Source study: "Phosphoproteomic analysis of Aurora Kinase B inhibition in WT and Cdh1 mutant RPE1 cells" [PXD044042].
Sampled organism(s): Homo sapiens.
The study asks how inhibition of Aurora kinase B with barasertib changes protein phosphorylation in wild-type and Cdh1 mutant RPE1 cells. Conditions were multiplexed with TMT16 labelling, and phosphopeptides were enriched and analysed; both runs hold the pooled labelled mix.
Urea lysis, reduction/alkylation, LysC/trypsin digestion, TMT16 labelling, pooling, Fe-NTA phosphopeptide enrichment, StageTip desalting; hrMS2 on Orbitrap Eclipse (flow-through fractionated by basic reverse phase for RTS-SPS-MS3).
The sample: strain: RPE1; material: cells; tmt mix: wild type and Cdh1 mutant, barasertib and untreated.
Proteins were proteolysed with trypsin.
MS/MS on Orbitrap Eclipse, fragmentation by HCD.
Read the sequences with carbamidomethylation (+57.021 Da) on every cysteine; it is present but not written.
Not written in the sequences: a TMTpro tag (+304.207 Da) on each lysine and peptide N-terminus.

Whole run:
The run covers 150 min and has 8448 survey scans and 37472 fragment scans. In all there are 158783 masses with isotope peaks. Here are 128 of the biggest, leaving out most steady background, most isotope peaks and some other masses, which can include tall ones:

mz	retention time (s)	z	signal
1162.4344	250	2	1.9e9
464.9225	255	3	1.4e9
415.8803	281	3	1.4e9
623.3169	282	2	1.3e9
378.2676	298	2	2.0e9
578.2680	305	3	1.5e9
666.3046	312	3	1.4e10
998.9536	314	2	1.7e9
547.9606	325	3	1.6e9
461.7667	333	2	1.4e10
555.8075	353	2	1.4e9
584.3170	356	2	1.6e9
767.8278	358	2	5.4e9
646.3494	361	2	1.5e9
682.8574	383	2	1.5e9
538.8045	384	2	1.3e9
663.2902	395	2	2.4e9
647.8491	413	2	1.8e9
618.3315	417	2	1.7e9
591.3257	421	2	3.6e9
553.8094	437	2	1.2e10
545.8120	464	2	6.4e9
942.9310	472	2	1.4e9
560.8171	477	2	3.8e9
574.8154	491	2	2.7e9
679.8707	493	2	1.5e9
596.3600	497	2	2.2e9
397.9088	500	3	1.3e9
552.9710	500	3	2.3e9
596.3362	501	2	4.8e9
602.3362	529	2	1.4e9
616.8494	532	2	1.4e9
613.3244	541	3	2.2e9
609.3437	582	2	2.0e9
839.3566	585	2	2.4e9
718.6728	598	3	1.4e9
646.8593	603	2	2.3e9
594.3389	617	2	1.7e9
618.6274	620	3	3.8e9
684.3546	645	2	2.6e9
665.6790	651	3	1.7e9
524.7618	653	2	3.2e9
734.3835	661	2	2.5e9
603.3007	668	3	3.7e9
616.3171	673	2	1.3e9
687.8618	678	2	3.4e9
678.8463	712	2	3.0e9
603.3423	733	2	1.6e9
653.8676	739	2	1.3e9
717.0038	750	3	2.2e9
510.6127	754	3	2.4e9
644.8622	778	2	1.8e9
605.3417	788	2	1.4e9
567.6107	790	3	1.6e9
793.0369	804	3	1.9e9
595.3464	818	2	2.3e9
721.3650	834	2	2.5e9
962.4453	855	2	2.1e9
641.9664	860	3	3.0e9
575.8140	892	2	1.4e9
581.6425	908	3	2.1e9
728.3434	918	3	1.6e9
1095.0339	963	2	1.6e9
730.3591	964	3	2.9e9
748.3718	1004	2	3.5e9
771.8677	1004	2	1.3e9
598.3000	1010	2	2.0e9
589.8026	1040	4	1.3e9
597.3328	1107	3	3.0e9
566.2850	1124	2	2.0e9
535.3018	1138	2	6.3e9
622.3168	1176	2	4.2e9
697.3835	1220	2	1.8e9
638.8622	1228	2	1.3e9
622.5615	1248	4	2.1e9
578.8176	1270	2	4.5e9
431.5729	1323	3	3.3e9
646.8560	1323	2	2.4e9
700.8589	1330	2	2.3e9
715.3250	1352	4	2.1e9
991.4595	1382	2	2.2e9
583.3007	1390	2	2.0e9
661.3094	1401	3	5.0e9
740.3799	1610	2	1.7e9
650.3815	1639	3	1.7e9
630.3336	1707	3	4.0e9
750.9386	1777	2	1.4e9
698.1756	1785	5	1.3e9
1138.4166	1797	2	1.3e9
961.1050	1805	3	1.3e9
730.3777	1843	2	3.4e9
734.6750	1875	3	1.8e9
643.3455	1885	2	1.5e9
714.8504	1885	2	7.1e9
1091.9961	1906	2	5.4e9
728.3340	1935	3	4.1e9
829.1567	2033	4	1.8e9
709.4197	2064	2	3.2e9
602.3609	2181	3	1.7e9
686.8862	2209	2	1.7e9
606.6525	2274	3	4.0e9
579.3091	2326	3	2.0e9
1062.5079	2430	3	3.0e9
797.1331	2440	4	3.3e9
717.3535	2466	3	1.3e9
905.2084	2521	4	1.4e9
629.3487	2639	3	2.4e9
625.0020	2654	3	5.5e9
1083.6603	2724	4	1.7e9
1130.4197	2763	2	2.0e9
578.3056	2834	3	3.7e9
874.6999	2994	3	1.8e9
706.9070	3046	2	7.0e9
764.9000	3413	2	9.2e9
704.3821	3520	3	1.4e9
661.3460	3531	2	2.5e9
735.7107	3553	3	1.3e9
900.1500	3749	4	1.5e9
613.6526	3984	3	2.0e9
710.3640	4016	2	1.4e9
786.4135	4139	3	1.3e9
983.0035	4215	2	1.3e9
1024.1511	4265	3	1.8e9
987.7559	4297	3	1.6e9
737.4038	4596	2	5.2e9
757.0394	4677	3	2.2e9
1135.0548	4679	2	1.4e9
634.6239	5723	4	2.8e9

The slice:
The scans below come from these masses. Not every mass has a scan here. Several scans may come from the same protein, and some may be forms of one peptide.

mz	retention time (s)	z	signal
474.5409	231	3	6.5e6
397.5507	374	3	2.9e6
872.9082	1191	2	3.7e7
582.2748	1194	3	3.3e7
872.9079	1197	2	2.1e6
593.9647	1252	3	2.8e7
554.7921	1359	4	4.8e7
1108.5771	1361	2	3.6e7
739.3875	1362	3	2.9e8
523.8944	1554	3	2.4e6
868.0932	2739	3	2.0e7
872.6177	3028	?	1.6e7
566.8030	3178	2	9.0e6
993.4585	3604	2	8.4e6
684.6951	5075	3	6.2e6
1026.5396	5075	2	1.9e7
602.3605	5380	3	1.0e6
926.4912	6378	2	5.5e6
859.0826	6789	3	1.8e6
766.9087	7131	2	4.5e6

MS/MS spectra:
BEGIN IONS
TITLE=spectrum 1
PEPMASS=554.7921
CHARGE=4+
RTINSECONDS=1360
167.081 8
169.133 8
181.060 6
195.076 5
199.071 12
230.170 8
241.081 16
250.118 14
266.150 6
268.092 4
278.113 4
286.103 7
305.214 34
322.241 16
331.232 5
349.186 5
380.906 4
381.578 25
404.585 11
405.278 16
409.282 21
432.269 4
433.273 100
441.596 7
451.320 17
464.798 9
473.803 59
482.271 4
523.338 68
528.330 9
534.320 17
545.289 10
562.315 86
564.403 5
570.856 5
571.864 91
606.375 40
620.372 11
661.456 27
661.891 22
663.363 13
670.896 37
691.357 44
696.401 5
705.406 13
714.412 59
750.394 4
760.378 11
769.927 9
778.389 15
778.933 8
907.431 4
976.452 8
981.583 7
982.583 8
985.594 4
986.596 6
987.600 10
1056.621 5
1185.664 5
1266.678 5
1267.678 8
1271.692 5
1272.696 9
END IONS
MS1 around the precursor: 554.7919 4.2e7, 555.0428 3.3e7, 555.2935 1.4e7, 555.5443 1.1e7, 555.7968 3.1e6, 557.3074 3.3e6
Candidates:
- QEESES[Phospho]PVERPLK: very strong
Protein: SRSF protein kinase 1 (SRPK1, Q96SB4)
Fragment ions:
y1 451.320
y2 564.403
y3 661.456
y3²⁺ 331.232
y4²⁺ 409.282
y5²⁺ 473.803
y6²⁺ 523.338
y7²⁺ 571.864
y7³⁺ 381.578
b1 433.273
b2 562.315
b3 691.357
b4 778.389
b5 907.431
y5-H2O²⁺ 464.798
y8-H3PO4²⁺ 606.375
y9-H3PO4²⁺ 670.896
y10-H3PO4²⁺ 714.412
y11-H3PO4²⁺ 778.933
b2-NH3 545.289
b4-H2O 760.378
b6-H3PO4 976.452
a1 405.278
a2 534.320
a3 663.363
a4 750.394
PVER internal 482.271
cleaved tag 305.214

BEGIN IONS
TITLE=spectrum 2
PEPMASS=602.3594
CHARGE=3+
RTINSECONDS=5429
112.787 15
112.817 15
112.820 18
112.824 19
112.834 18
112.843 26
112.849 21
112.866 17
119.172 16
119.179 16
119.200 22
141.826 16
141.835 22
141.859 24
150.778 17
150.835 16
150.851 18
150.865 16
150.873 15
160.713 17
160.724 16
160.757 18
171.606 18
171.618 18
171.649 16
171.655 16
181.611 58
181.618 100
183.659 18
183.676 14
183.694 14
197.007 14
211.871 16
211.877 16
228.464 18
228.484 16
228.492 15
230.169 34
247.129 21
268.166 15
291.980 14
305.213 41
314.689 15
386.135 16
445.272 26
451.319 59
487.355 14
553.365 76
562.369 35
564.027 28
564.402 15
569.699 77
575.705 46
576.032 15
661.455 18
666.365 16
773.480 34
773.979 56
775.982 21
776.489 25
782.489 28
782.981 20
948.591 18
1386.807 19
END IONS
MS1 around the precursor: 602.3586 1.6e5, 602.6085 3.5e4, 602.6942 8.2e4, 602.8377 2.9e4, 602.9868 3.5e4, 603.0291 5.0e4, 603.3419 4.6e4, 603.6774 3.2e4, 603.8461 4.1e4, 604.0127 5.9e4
Candidates: not identified

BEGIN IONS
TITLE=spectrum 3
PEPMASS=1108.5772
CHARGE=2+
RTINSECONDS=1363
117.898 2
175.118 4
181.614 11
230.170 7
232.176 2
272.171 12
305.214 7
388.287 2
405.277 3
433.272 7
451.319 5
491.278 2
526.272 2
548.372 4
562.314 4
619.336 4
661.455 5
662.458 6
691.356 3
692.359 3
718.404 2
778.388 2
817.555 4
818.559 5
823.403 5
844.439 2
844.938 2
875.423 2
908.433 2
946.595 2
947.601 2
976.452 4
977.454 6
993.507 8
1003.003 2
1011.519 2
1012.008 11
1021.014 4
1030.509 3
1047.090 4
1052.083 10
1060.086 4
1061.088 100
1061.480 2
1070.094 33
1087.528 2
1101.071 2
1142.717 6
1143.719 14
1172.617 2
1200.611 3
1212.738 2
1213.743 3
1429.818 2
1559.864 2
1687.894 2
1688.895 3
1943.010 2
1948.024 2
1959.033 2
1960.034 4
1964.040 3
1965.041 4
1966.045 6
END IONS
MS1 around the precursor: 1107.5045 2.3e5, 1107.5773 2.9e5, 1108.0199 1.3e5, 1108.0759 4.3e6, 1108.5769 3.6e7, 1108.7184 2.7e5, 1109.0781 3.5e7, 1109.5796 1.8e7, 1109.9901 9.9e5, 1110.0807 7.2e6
The same neutral mass as scan 1, at another charge and at about the same time. Recurring here: scan 1's b1, b2, b3, b4, y1 and y3.
Candidates:
- QEESES[Phospho]PVERPLK: strong
Protein: SRSF protein kinase 1 (SRPK1, Q96SB4)
Fragment ions:
y1 451.319
y3 661.455
y4 817.555
y5 946.595
y7 1142.717
b1 433.272
b2 562.314
b3 691.356
b4 778.388
b6-H3PO4 976.452
a1 405.277
cleaved tag 305.214

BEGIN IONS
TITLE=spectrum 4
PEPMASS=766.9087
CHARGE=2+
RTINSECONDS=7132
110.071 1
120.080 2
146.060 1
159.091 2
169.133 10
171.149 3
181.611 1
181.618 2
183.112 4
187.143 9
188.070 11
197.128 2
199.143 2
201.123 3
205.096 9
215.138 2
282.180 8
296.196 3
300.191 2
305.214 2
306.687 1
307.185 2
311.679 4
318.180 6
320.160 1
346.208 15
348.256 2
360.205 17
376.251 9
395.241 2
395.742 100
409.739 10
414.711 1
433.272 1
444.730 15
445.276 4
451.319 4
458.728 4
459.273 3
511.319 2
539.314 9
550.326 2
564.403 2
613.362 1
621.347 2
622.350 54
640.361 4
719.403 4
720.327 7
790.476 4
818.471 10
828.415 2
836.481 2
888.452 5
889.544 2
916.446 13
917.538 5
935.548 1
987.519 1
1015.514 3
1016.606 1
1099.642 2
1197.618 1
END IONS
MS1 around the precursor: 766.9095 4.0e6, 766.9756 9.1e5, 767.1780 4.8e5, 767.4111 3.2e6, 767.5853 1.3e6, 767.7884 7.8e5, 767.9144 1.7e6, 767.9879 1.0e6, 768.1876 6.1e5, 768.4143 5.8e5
Candidates:
- AYT[Phospho]PVVVTLW: very strong
Protein: Cyclin-dependent kinase 11B (CDK11B, P21127)
Fragment ions:
y1 205.096
y2 318.180
b1 376.251
b2 539.314
b3 720.327
b5 916.446
b6 1015.514
b3-H3PO4 622.350
b4-H3PO4 719.403
b5-H3PO4 818.471
b6-H3PO4 917.538
b7-H3PO4 1016.606
b8-H2O 1197.618
a1 348.256
a2 511.319
a5 888.452
a6 987.519
VVT-H2O internal 282.180
PVV internal 296.196
VVT internal 300.191
Imm-W 159.091
cleaved tag 305.214

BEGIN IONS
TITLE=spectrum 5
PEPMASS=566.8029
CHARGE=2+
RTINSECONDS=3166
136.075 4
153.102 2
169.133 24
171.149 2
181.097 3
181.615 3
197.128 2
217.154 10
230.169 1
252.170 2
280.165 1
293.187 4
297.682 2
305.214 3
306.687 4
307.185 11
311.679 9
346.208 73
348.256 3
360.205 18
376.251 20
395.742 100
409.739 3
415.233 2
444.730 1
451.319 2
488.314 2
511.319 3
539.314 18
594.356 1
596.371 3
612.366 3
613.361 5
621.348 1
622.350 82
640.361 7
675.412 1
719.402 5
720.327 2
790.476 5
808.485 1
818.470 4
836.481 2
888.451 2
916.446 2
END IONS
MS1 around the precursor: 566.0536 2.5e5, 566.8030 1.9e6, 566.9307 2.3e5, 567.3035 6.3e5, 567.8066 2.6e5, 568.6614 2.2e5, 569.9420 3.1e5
Against scan 4, the neutral mass is about 400.21 Da lighter. The peaks in common include scan 4's b1, b2, b3 and b5.
Candidates:
- AYT[Phospho]PVVV: very strong
Protein: Cyclin-dependent kinase 11B (CDK11B, P21127) (or a close relative)
Fragment ions:
y2 217.154
b1 376.251
b2 539.314
b3 720.327
b5 916.446
b3-H3PO4 622.350
b4-H3PO4 719.402
b5-H3PO4 818.470
a1 348.256
a2 511.319
a5 888.451
Imm-Y 136.075
cleaved tag 305.214

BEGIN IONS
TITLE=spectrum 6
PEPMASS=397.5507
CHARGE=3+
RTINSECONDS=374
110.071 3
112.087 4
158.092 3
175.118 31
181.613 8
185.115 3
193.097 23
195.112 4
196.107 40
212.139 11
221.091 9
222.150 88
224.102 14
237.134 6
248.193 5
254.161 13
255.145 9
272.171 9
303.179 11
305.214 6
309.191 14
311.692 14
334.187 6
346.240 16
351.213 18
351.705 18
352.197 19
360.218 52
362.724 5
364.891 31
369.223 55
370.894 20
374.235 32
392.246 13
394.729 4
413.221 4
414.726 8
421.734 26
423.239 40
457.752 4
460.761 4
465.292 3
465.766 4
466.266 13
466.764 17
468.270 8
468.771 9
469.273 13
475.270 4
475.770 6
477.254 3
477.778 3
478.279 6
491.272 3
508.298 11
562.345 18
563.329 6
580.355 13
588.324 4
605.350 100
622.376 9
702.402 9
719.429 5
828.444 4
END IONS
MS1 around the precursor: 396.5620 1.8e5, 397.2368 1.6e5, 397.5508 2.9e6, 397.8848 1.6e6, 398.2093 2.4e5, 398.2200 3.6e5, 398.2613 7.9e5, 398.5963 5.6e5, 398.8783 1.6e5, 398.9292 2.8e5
Candidates:
- S[Phospho]PPRPPR: very strong
Protein: Cyclin-dependent kinase 11B (CDK11B, P21127) (or a close relative)
Fragment ions:
y1 175.118
y2 272.171
y3 369.223
y3²⁺ 185.115
y5 622.376
y5²⁺ 311.692
y6 719.429
y6²⁺ 360.218
y1-NH3 158.092
y2-H2O 254.161
y2-NH3 255.145
y3-H2O 351.213
y3-NH3 352.197
y4-NH3 508.298
y5-NH3 605.350
y5-NH3²⁺ 303.179
y6-NH3 702.402
y6-NH3²⁺ 351.705
b4-H3PO4²⁺ 362.724
p-H3PO4³⁺ 364.891
PP internal 195.112
Imm-R-NH3 112.087
cleaved tag 305.214

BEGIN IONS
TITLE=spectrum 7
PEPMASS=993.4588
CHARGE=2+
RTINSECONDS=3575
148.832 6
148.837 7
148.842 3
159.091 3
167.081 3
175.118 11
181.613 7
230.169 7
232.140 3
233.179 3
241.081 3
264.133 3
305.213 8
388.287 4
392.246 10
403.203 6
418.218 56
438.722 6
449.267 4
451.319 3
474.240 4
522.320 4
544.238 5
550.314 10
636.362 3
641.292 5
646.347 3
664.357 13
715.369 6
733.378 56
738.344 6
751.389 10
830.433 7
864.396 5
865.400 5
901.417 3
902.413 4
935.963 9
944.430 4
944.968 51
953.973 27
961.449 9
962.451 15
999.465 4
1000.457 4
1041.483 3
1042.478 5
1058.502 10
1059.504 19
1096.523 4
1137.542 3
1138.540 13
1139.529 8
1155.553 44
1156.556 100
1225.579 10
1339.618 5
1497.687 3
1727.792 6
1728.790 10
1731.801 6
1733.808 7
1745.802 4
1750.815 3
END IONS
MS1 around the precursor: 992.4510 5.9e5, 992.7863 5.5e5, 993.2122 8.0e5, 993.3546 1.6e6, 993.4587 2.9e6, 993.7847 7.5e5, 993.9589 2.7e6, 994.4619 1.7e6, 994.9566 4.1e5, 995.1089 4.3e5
Candidates:
- SGTNS[Phospho]PPPPFSDWGR: very strong
Protein: F-box only protein 4 (FBXO4, Q9UKT5)
Fragment ions:
y1 175.118
y2 232.140
y3 418.218
y7 864.396
y8 961.449
y9 1058.502
y10 1155.553
b1 392.246
b2 449.267
b3 550.314
b4 664.357
y8-NH3 944.430
y9-NH3 1041.483
y10-H2O 1137.542
b4-H2O 646.347
b5-H3PO4 733.378
b6-H3PO4 830.433
a3 522.320
a4 636.362
PPFSD internal 544.238
PPPFSD internal 641.292
Imm-W 159.091
cleaved tag 305.213
y7 13C 865.400

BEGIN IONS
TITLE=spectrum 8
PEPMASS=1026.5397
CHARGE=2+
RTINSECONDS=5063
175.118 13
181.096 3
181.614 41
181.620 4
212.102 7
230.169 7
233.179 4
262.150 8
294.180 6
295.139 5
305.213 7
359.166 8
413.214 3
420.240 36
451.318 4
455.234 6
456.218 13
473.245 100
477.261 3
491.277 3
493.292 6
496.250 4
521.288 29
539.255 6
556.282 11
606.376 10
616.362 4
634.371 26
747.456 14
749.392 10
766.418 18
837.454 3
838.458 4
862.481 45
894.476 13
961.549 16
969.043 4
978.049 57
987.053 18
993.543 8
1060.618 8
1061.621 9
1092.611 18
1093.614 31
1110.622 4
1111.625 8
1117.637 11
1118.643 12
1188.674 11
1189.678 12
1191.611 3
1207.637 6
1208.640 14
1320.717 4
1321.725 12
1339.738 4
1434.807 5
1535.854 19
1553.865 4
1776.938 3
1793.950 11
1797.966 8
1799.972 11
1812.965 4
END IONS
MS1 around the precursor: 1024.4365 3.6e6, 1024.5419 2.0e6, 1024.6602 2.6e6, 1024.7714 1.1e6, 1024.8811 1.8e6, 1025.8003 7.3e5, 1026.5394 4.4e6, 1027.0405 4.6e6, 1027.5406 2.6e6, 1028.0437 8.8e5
Candidates:
- DTIIDVVGAPLT[Phospho]PNSR: very strong
Protein: DNA methyltransferase 1-associated protein 1 (DMAP1, Q9NPF5)
Fragment ions:
y1 175.118
y2 262.150
y4 473.245
b1 420.240
b2 521.288
b3 634.371
b4 747.456
b5 862.481
b6 961.549
b7 1060.618
b8 1117.637
b9 1188.674
y3-NH3 359.166
y4-H2O 455.234
y4-NH3 456.218
y5-H3PO4 556.282
y7-H3PO4 766.418
y8-H3PO4 837.454
y9-H3PO4 894.476
y10-H3PO4 993.543
y11-H3PO4 1092.611
y12-H3PO4 1207.637
y13-H3PO4 1320.717
b3-H2O 616.362
a2 493.292
a3 606.376
PN internal 212.102
cleaved tag 305.213
b7 13C 1061.621
b8 13C 1118.643
b9 13C 1189.678

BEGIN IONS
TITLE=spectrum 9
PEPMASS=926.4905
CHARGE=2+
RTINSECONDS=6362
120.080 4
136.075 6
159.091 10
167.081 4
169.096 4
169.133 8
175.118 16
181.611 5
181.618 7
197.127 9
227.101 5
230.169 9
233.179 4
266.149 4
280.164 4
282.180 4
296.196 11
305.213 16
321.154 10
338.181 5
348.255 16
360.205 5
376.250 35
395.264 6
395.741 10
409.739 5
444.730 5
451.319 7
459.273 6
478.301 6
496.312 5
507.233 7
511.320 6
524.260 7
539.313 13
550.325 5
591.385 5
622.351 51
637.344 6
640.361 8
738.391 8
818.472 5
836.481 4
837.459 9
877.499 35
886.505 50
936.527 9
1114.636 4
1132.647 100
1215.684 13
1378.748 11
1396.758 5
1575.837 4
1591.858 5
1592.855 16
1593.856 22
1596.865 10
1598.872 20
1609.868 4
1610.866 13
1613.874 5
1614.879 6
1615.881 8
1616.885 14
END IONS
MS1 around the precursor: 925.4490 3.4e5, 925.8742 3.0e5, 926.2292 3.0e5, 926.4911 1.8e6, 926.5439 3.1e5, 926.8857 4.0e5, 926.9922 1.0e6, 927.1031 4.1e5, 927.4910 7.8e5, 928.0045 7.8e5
Relative to scan 4, this peptide measures about 319.16 Da heavier. The peaks in common include that scan's b1 and b2. Shifted by that mass: that scan's y1 to 524.260 (y3 here), y2 to 637.344 (y4 here).
Candidates:
- AYT[Phospho]PVVVTLWYR: very strong
Protein: Cyclin-dependent kinase 11B (CDK11B, P21127)
Fragment ions:
y1 175.118
y2 338.181
y3 524.260
y4 637.344
y5 738.391
y6 837.459
y7 936.527
y9 1132.647
b1 376.250
b2 539.313
y2-NH3 321.154
y3-NH3 507.233
y9-H2O 1114.636
y10-H3PO4 1215.684
y11-H3PO4 1378.748
b3-H3PO4 622.351
b5-H3PO4 818.472
a1 348.255
a2 511.320
p-H3PO4²⁺ 877.499
PV-CO internal 169.133
PV internal 197.127
PVV internal 296.196
PVVV internal 395.264
PVVVT internal 496.312
Imm-Y 136.075
Imm-W 159.091
cleaved tag 305.213

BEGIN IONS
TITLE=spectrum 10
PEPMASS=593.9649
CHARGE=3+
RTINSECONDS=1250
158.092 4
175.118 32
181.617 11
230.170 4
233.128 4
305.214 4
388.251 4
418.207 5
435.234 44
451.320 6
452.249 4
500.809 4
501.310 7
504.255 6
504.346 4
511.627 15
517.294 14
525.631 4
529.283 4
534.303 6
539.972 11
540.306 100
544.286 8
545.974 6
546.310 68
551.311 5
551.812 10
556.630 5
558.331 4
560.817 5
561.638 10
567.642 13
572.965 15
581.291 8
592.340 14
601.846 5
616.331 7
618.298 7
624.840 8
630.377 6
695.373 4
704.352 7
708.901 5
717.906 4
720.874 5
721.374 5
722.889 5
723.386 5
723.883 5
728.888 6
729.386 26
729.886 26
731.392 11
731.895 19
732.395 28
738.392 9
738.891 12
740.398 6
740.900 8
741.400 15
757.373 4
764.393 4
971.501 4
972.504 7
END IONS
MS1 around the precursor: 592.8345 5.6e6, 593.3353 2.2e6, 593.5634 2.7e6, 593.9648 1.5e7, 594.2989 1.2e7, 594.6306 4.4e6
Candidates:
- M[Oxidation]EITIRNS[Phospho]PYR: very strong
Protein: Cyclin-dependent kinase 11B (CDK11B, P21127) (or a close relative)
Fragment ions:
y1 175.118
y3 435.234
b1 452.249
b2 581.291
y1-NH3 158.092
y3-NH3 418.207
y4-H3PO4 504.255
y5-H3PO4 618.298
y9-H3PO4²⁺ 551.311
b2-CH4SO 517.294
b3-CH4SO 630.377
cleaved tag 305.214

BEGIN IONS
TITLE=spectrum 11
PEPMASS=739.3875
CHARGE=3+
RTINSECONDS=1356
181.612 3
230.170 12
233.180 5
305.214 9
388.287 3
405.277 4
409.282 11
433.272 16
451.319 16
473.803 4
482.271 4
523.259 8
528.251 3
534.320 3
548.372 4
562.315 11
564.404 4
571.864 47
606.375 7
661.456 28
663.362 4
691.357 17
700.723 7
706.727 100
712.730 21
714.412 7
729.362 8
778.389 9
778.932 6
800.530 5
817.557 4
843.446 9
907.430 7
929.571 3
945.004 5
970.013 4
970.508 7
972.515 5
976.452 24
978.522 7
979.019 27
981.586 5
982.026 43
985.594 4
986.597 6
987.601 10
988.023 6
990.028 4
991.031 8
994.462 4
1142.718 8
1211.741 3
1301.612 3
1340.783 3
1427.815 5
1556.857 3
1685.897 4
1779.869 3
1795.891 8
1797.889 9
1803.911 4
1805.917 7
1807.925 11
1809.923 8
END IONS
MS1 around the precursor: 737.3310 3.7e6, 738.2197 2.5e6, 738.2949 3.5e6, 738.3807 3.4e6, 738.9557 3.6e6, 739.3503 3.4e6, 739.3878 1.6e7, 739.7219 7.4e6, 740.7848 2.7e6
The same neutral mass as scan 3, at another charge and at about the same time. The peaks in common include that scan's b1, b2, b3, b4, y1, y3, y4 and y7.
Candidates:
- QEESES[Phospho]PVERPLK: very strong
Protein: SRSF protein kinase 1 (SRPK1, Q96SB4)
Fragment ions:
y1 451.319
y2 564.404
y3 661.456
y4 817.557
y4²⁺ 409.282
y5²⁺ 473.803
y7 1142.718
y7²⁺ 571.864
b1 433.272
b2 562.315
b3 691.357
b4 778.389
b5 907.430
y4-NH3 800.530
y5-NH3 929.571
y8-H3PO4 1211.741
y8-H3PO4²⁺ 606.375
y9-H3PO4 1340.783
y10-H3PO4 1427.815
y10-H3PO4²⁺ 714.412
y11-H3PO4 1556.857
y11-H3PO4²⁺ 778.932
y12-H3PO4 1685.897
y12-H3PO4²⁺ 843.446
b6-H3PO4 976.452
b9-H3PO4 1301.612
b10-H3PO4²⁺ 729.362
a1 405.277
a2 534.320
a3 663.362
p-H3PO4³⁺ 706.727
PVER internal 482.271
cleaved tag 305.214

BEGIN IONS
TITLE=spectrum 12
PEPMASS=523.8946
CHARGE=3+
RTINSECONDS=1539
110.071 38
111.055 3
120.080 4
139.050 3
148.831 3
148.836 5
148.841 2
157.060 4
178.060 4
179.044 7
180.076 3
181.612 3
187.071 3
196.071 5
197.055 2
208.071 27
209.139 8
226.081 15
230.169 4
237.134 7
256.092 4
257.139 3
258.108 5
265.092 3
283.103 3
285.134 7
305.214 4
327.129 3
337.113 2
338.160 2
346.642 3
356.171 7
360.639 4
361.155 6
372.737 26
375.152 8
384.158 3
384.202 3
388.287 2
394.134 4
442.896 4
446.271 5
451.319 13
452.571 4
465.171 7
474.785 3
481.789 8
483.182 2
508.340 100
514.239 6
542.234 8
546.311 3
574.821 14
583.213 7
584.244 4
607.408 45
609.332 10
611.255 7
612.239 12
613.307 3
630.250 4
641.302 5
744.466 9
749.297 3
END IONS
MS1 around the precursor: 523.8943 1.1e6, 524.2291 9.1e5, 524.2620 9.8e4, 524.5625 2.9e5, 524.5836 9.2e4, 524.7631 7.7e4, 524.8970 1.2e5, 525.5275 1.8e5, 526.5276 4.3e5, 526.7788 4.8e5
Candidates: unknown

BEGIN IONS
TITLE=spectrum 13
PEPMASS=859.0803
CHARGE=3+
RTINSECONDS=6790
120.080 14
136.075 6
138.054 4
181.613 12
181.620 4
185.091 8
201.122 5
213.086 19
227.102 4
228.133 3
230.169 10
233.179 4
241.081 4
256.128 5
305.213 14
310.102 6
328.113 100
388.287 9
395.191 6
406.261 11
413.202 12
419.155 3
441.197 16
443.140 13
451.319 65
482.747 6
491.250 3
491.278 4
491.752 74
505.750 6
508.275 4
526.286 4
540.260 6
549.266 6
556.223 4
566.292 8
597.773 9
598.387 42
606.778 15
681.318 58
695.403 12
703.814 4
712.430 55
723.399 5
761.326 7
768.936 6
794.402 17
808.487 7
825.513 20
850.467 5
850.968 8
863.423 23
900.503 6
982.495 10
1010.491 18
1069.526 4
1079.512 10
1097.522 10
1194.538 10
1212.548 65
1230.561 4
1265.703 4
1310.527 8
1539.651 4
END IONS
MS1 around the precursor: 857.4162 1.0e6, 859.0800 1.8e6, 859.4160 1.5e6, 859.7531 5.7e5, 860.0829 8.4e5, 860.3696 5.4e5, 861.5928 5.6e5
Candidates:
- TCDIS[Phospho]FSDPDDLLNFK: very strong
Protein: NEDD8-conjugating enzyme Ubc12 (UBE2M, P61081)
Fragment ions:
y1 451.319
y2 598.387
y3 712.430
y4 825.513
y8 1265.703
b1 406.261
b2 566.292
b3 681.318
b4 794.402
b8 1310.527
y3-NH3 695.403
y4-NH3 808.487
b5-H3PO4 863.423
b6-H3PO4 1010.491
b7-H3PO4 1097.522
b8-H3PO4 1212.548
b11-H3PO4 1539.651
DP-CO internal 185.091
DP internal 213.086
LN internal 228.133
DPD internal 328.113
PDDL internal 441.197
DPDD internal 443.140
Imm-F 120.080
cleaved tag 305.213

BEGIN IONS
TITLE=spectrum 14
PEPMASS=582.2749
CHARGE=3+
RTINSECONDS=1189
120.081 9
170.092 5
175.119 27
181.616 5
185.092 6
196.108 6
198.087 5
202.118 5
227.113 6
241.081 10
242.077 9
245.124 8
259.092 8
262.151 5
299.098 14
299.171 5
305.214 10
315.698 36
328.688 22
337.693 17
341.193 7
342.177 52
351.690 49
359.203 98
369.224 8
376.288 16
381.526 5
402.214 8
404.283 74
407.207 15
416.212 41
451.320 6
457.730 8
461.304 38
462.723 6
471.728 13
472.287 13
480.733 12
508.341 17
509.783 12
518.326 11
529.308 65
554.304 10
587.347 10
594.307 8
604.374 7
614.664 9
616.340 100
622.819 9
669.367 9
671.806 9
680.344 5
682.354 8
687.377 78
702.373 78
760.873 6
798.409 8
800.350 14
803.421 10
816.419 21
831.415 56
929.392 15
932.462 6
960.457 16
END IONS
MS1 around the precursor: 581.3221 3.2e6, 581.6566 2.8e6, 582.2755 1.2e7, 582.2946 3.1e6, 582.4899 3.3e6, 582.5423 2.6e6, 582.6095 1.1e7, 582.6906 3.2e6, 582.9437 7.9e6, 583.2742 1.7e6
Candidates:
- VGGS[Phospho]DEEASGIPSR: very strong
Protein: Suppressor of SWI4 1 homolog (PPAN, Q9NQ55)
Fragment ions:
y1 175.119
y2 262.151
y3 359.203
y4 472.287
y5 529.308
y6 616.340
y7 687.377
y8 816.419
b1 404.283
b2 461.304
b3 518.326
b5 800.350
b6 929.392
y2-NH3 245.124
y3-H2O 341.193
y3-NH3 342.177
y7-H2O 669.367
y8-H2O 798.409
b4-H3PO4 587.347
b5-H3PO4 702.373
b6-H3PO4 831.415
b7-H3PO4 960.457
a1 376.288
PS internal 185.092
EE-H2O internal 241.081
EE internal 259.092
cleaved tag 305.214

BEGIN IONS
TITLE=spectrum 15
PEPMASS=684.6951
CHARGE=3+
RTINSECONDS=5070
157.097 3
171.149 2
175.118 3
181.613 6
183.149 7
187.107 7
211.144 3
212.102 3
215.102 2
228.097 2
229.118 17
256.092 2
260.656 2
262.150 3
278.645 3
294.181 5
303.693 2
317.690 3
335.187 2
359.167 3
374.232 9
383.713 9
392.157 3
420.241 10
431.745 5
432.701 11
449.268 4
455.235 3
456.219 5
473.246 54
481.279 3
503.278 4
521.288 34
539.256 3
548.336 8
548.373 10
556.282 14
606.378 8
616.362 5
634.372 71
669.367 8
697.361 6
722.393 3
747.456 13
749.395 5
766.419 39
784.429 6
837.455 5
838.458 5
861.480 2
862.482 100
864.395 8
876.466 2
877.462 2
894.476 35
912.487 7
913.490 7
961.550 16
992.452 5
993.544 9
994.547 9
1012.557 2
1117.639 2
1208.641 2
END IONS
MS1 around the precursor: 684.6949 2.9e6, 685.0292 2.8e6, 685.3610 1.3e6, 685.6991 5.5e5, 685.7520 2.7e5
The same neutral mass as scan 8, at another charge and at about the same time. The peaks in common include scan 8's b3, b4, b5, b6, b8, y1, y2 and y4.
Candidates:
- DTIIDVVGAPLT[Phospho]PNSR: very strong
Protein: DNA methyltransferase 1-associated protein 1 (DMAP1, Q9NPF5)
Fragment ions:
y1 175.118
y2 262.150
y4 473.246
y7 864.395
y7²⁺ 432.701
y9 992.452
b1 420.241
b2 521.288
b3 634.372
b4 747.456
b5 862.482
b6 961.550
b8 1117.639
y3-NH3 359.167
y4-H2O 455.235
y4-NH3 456.219
y5-H3PO4 556.282
y5-H3PO4²⁺ 278.645
y6-H3PO4 669.367
y6-H3PO4²⁺ 335.187
y7-H3PO4 766.419
y7-H3PO4²⁺ 383.713
y8-H3PO4 837.455
y9-H3PO4 894.476
y10-H3PO4 993.544
b2-H2O 503.278
b3-H2O 616.362
a3 606.378
VG internal 157.097
PL-CO internal 183.149
DV-CO internal 187.107
PL internal 211.144
PN internal 212.102
DV internal 215.102
ID internal 229.118
PLT[Phospho] internal 392.157
y8-H3PO4 13C 838.458
y10-H3PO4 13C 994.547

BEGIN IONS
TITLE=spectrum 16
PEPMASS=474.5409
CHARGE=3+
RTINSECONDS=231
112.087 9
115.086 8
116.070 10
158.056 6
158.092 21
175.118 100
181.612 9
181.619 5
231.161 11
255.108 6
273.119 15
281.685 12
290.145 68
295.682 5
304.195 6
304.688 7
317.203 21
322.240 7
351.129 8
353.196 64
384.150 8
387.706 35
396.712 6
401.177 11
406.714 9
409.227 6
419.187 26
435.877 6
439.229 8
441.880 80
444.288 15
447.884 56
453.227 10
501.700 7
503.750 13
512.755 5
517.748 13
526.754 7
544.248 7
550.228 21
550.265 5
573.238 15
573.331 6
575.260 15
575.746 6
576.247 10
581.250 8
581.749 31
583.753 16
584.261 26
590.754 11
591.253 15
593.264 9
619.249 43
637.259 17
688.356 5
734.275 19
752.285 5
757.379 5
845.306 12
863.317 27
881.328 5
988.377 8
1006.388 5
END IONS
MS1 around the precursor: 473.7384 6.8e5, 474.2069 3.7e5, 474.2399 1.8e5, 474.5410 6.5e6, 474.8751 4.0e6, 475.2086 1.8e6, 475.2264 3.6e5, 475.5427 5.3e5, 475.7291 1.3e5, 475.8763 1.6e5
Candidates:
- REDS[Phospho]MEDR: very strong
Protein: Cyclin-dependent kinase 11B (CDK11B, P21127) (or a close relative)
Fragment ions:
y1 175.118
y2 290.145
y3 419.187
y4 550.228
b1²⁺ 231.161
b2²⁺ 295.682
b3²⁺ 353.196
y1-NH3 158.092
y2-NH3 273.119
y3-H2O 401.177
y5-H3PO4 619.249
y6-H3PO4 734.275
y7-H3PO4 863.317
b2-NH3 573.331
b3-NH3 688.356
b4-H3PO4²⁺ 387.706
b5-H3PO4²⁺ 453.227
b6-H3PO4²⁺ 517.748
b7-H3PO4²⁺ 575.260
p-H3PO4³⁺ 441.880
Imm-R-NH3 112.087

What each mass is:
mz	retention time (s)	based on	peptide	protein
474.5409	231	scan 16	REDS[Phospho]MEDR	CDK11B (or a close relative)
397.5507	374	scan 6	S[Phospho]PPRPPR	CDK11B (or a close relative)
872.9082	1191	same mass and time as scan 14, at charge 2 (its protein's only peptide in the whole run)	VGGS[Phospho]DEEASGIPSR	PPAN (rests on one peptide)
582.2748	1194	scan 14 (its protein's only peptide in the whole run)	VGGS[Phospho]DEEASGIPSR	PPAN (rests on one peptide)
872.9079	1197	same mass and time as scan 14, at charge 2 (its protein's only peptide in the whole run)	VGGS[Phospho]DEEASGIPSR	PPAN (rests on one peptide)
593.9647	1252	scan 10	M[Oxidation]EITIRNS[Phospho]PYR	CDK11B (or a close relative)
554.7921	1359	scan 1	QEESES[Phospho]PVERPLK	SRPK1
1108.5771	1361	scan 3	QEESES[Phospho]PVERPLK	SRPK1
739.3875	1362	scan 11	QEESES[Phospho]PVERPLK	SRPK1
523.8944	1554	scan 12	unknown	-
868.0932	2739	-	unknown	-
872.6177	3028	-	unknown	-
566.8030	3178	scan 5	AYT[Phospho]PVVV	CDK11B (or a close relative)
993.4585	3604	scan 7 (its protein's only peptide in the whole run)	SGTNS[Phospho]PPPPFSDWGR	FBXO4 (rests on one peptide)
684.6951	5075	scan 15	DTIIDVVGAPLT[Phospho]PNSR	DMAP1
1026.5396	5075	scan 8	DTIIDVVGAPLT[Phospho]PNSR	DMAP1
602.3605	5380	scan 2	unknown	-
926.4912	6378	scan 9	AYT[Phospho]PVVVTLWYR	CDK11B
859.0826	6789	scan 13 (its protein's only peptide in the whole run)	TCDIS[Phospho]FSDPDDLLNFK	UBE2M (rests on one peptide)
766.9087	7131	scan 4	AYT[Phospho]PVVVTLW	CDK11B

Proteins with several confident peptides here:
- Scans 4, 5, 6, 9, 10 and 16: 6 peptides of Cyclin-dependent kinase 11B (CDK11B, P21127). These scans cover residues 58-76, 234-240 and 593-604 of its 795 residues. 4 of the peptides could also come from a close relative.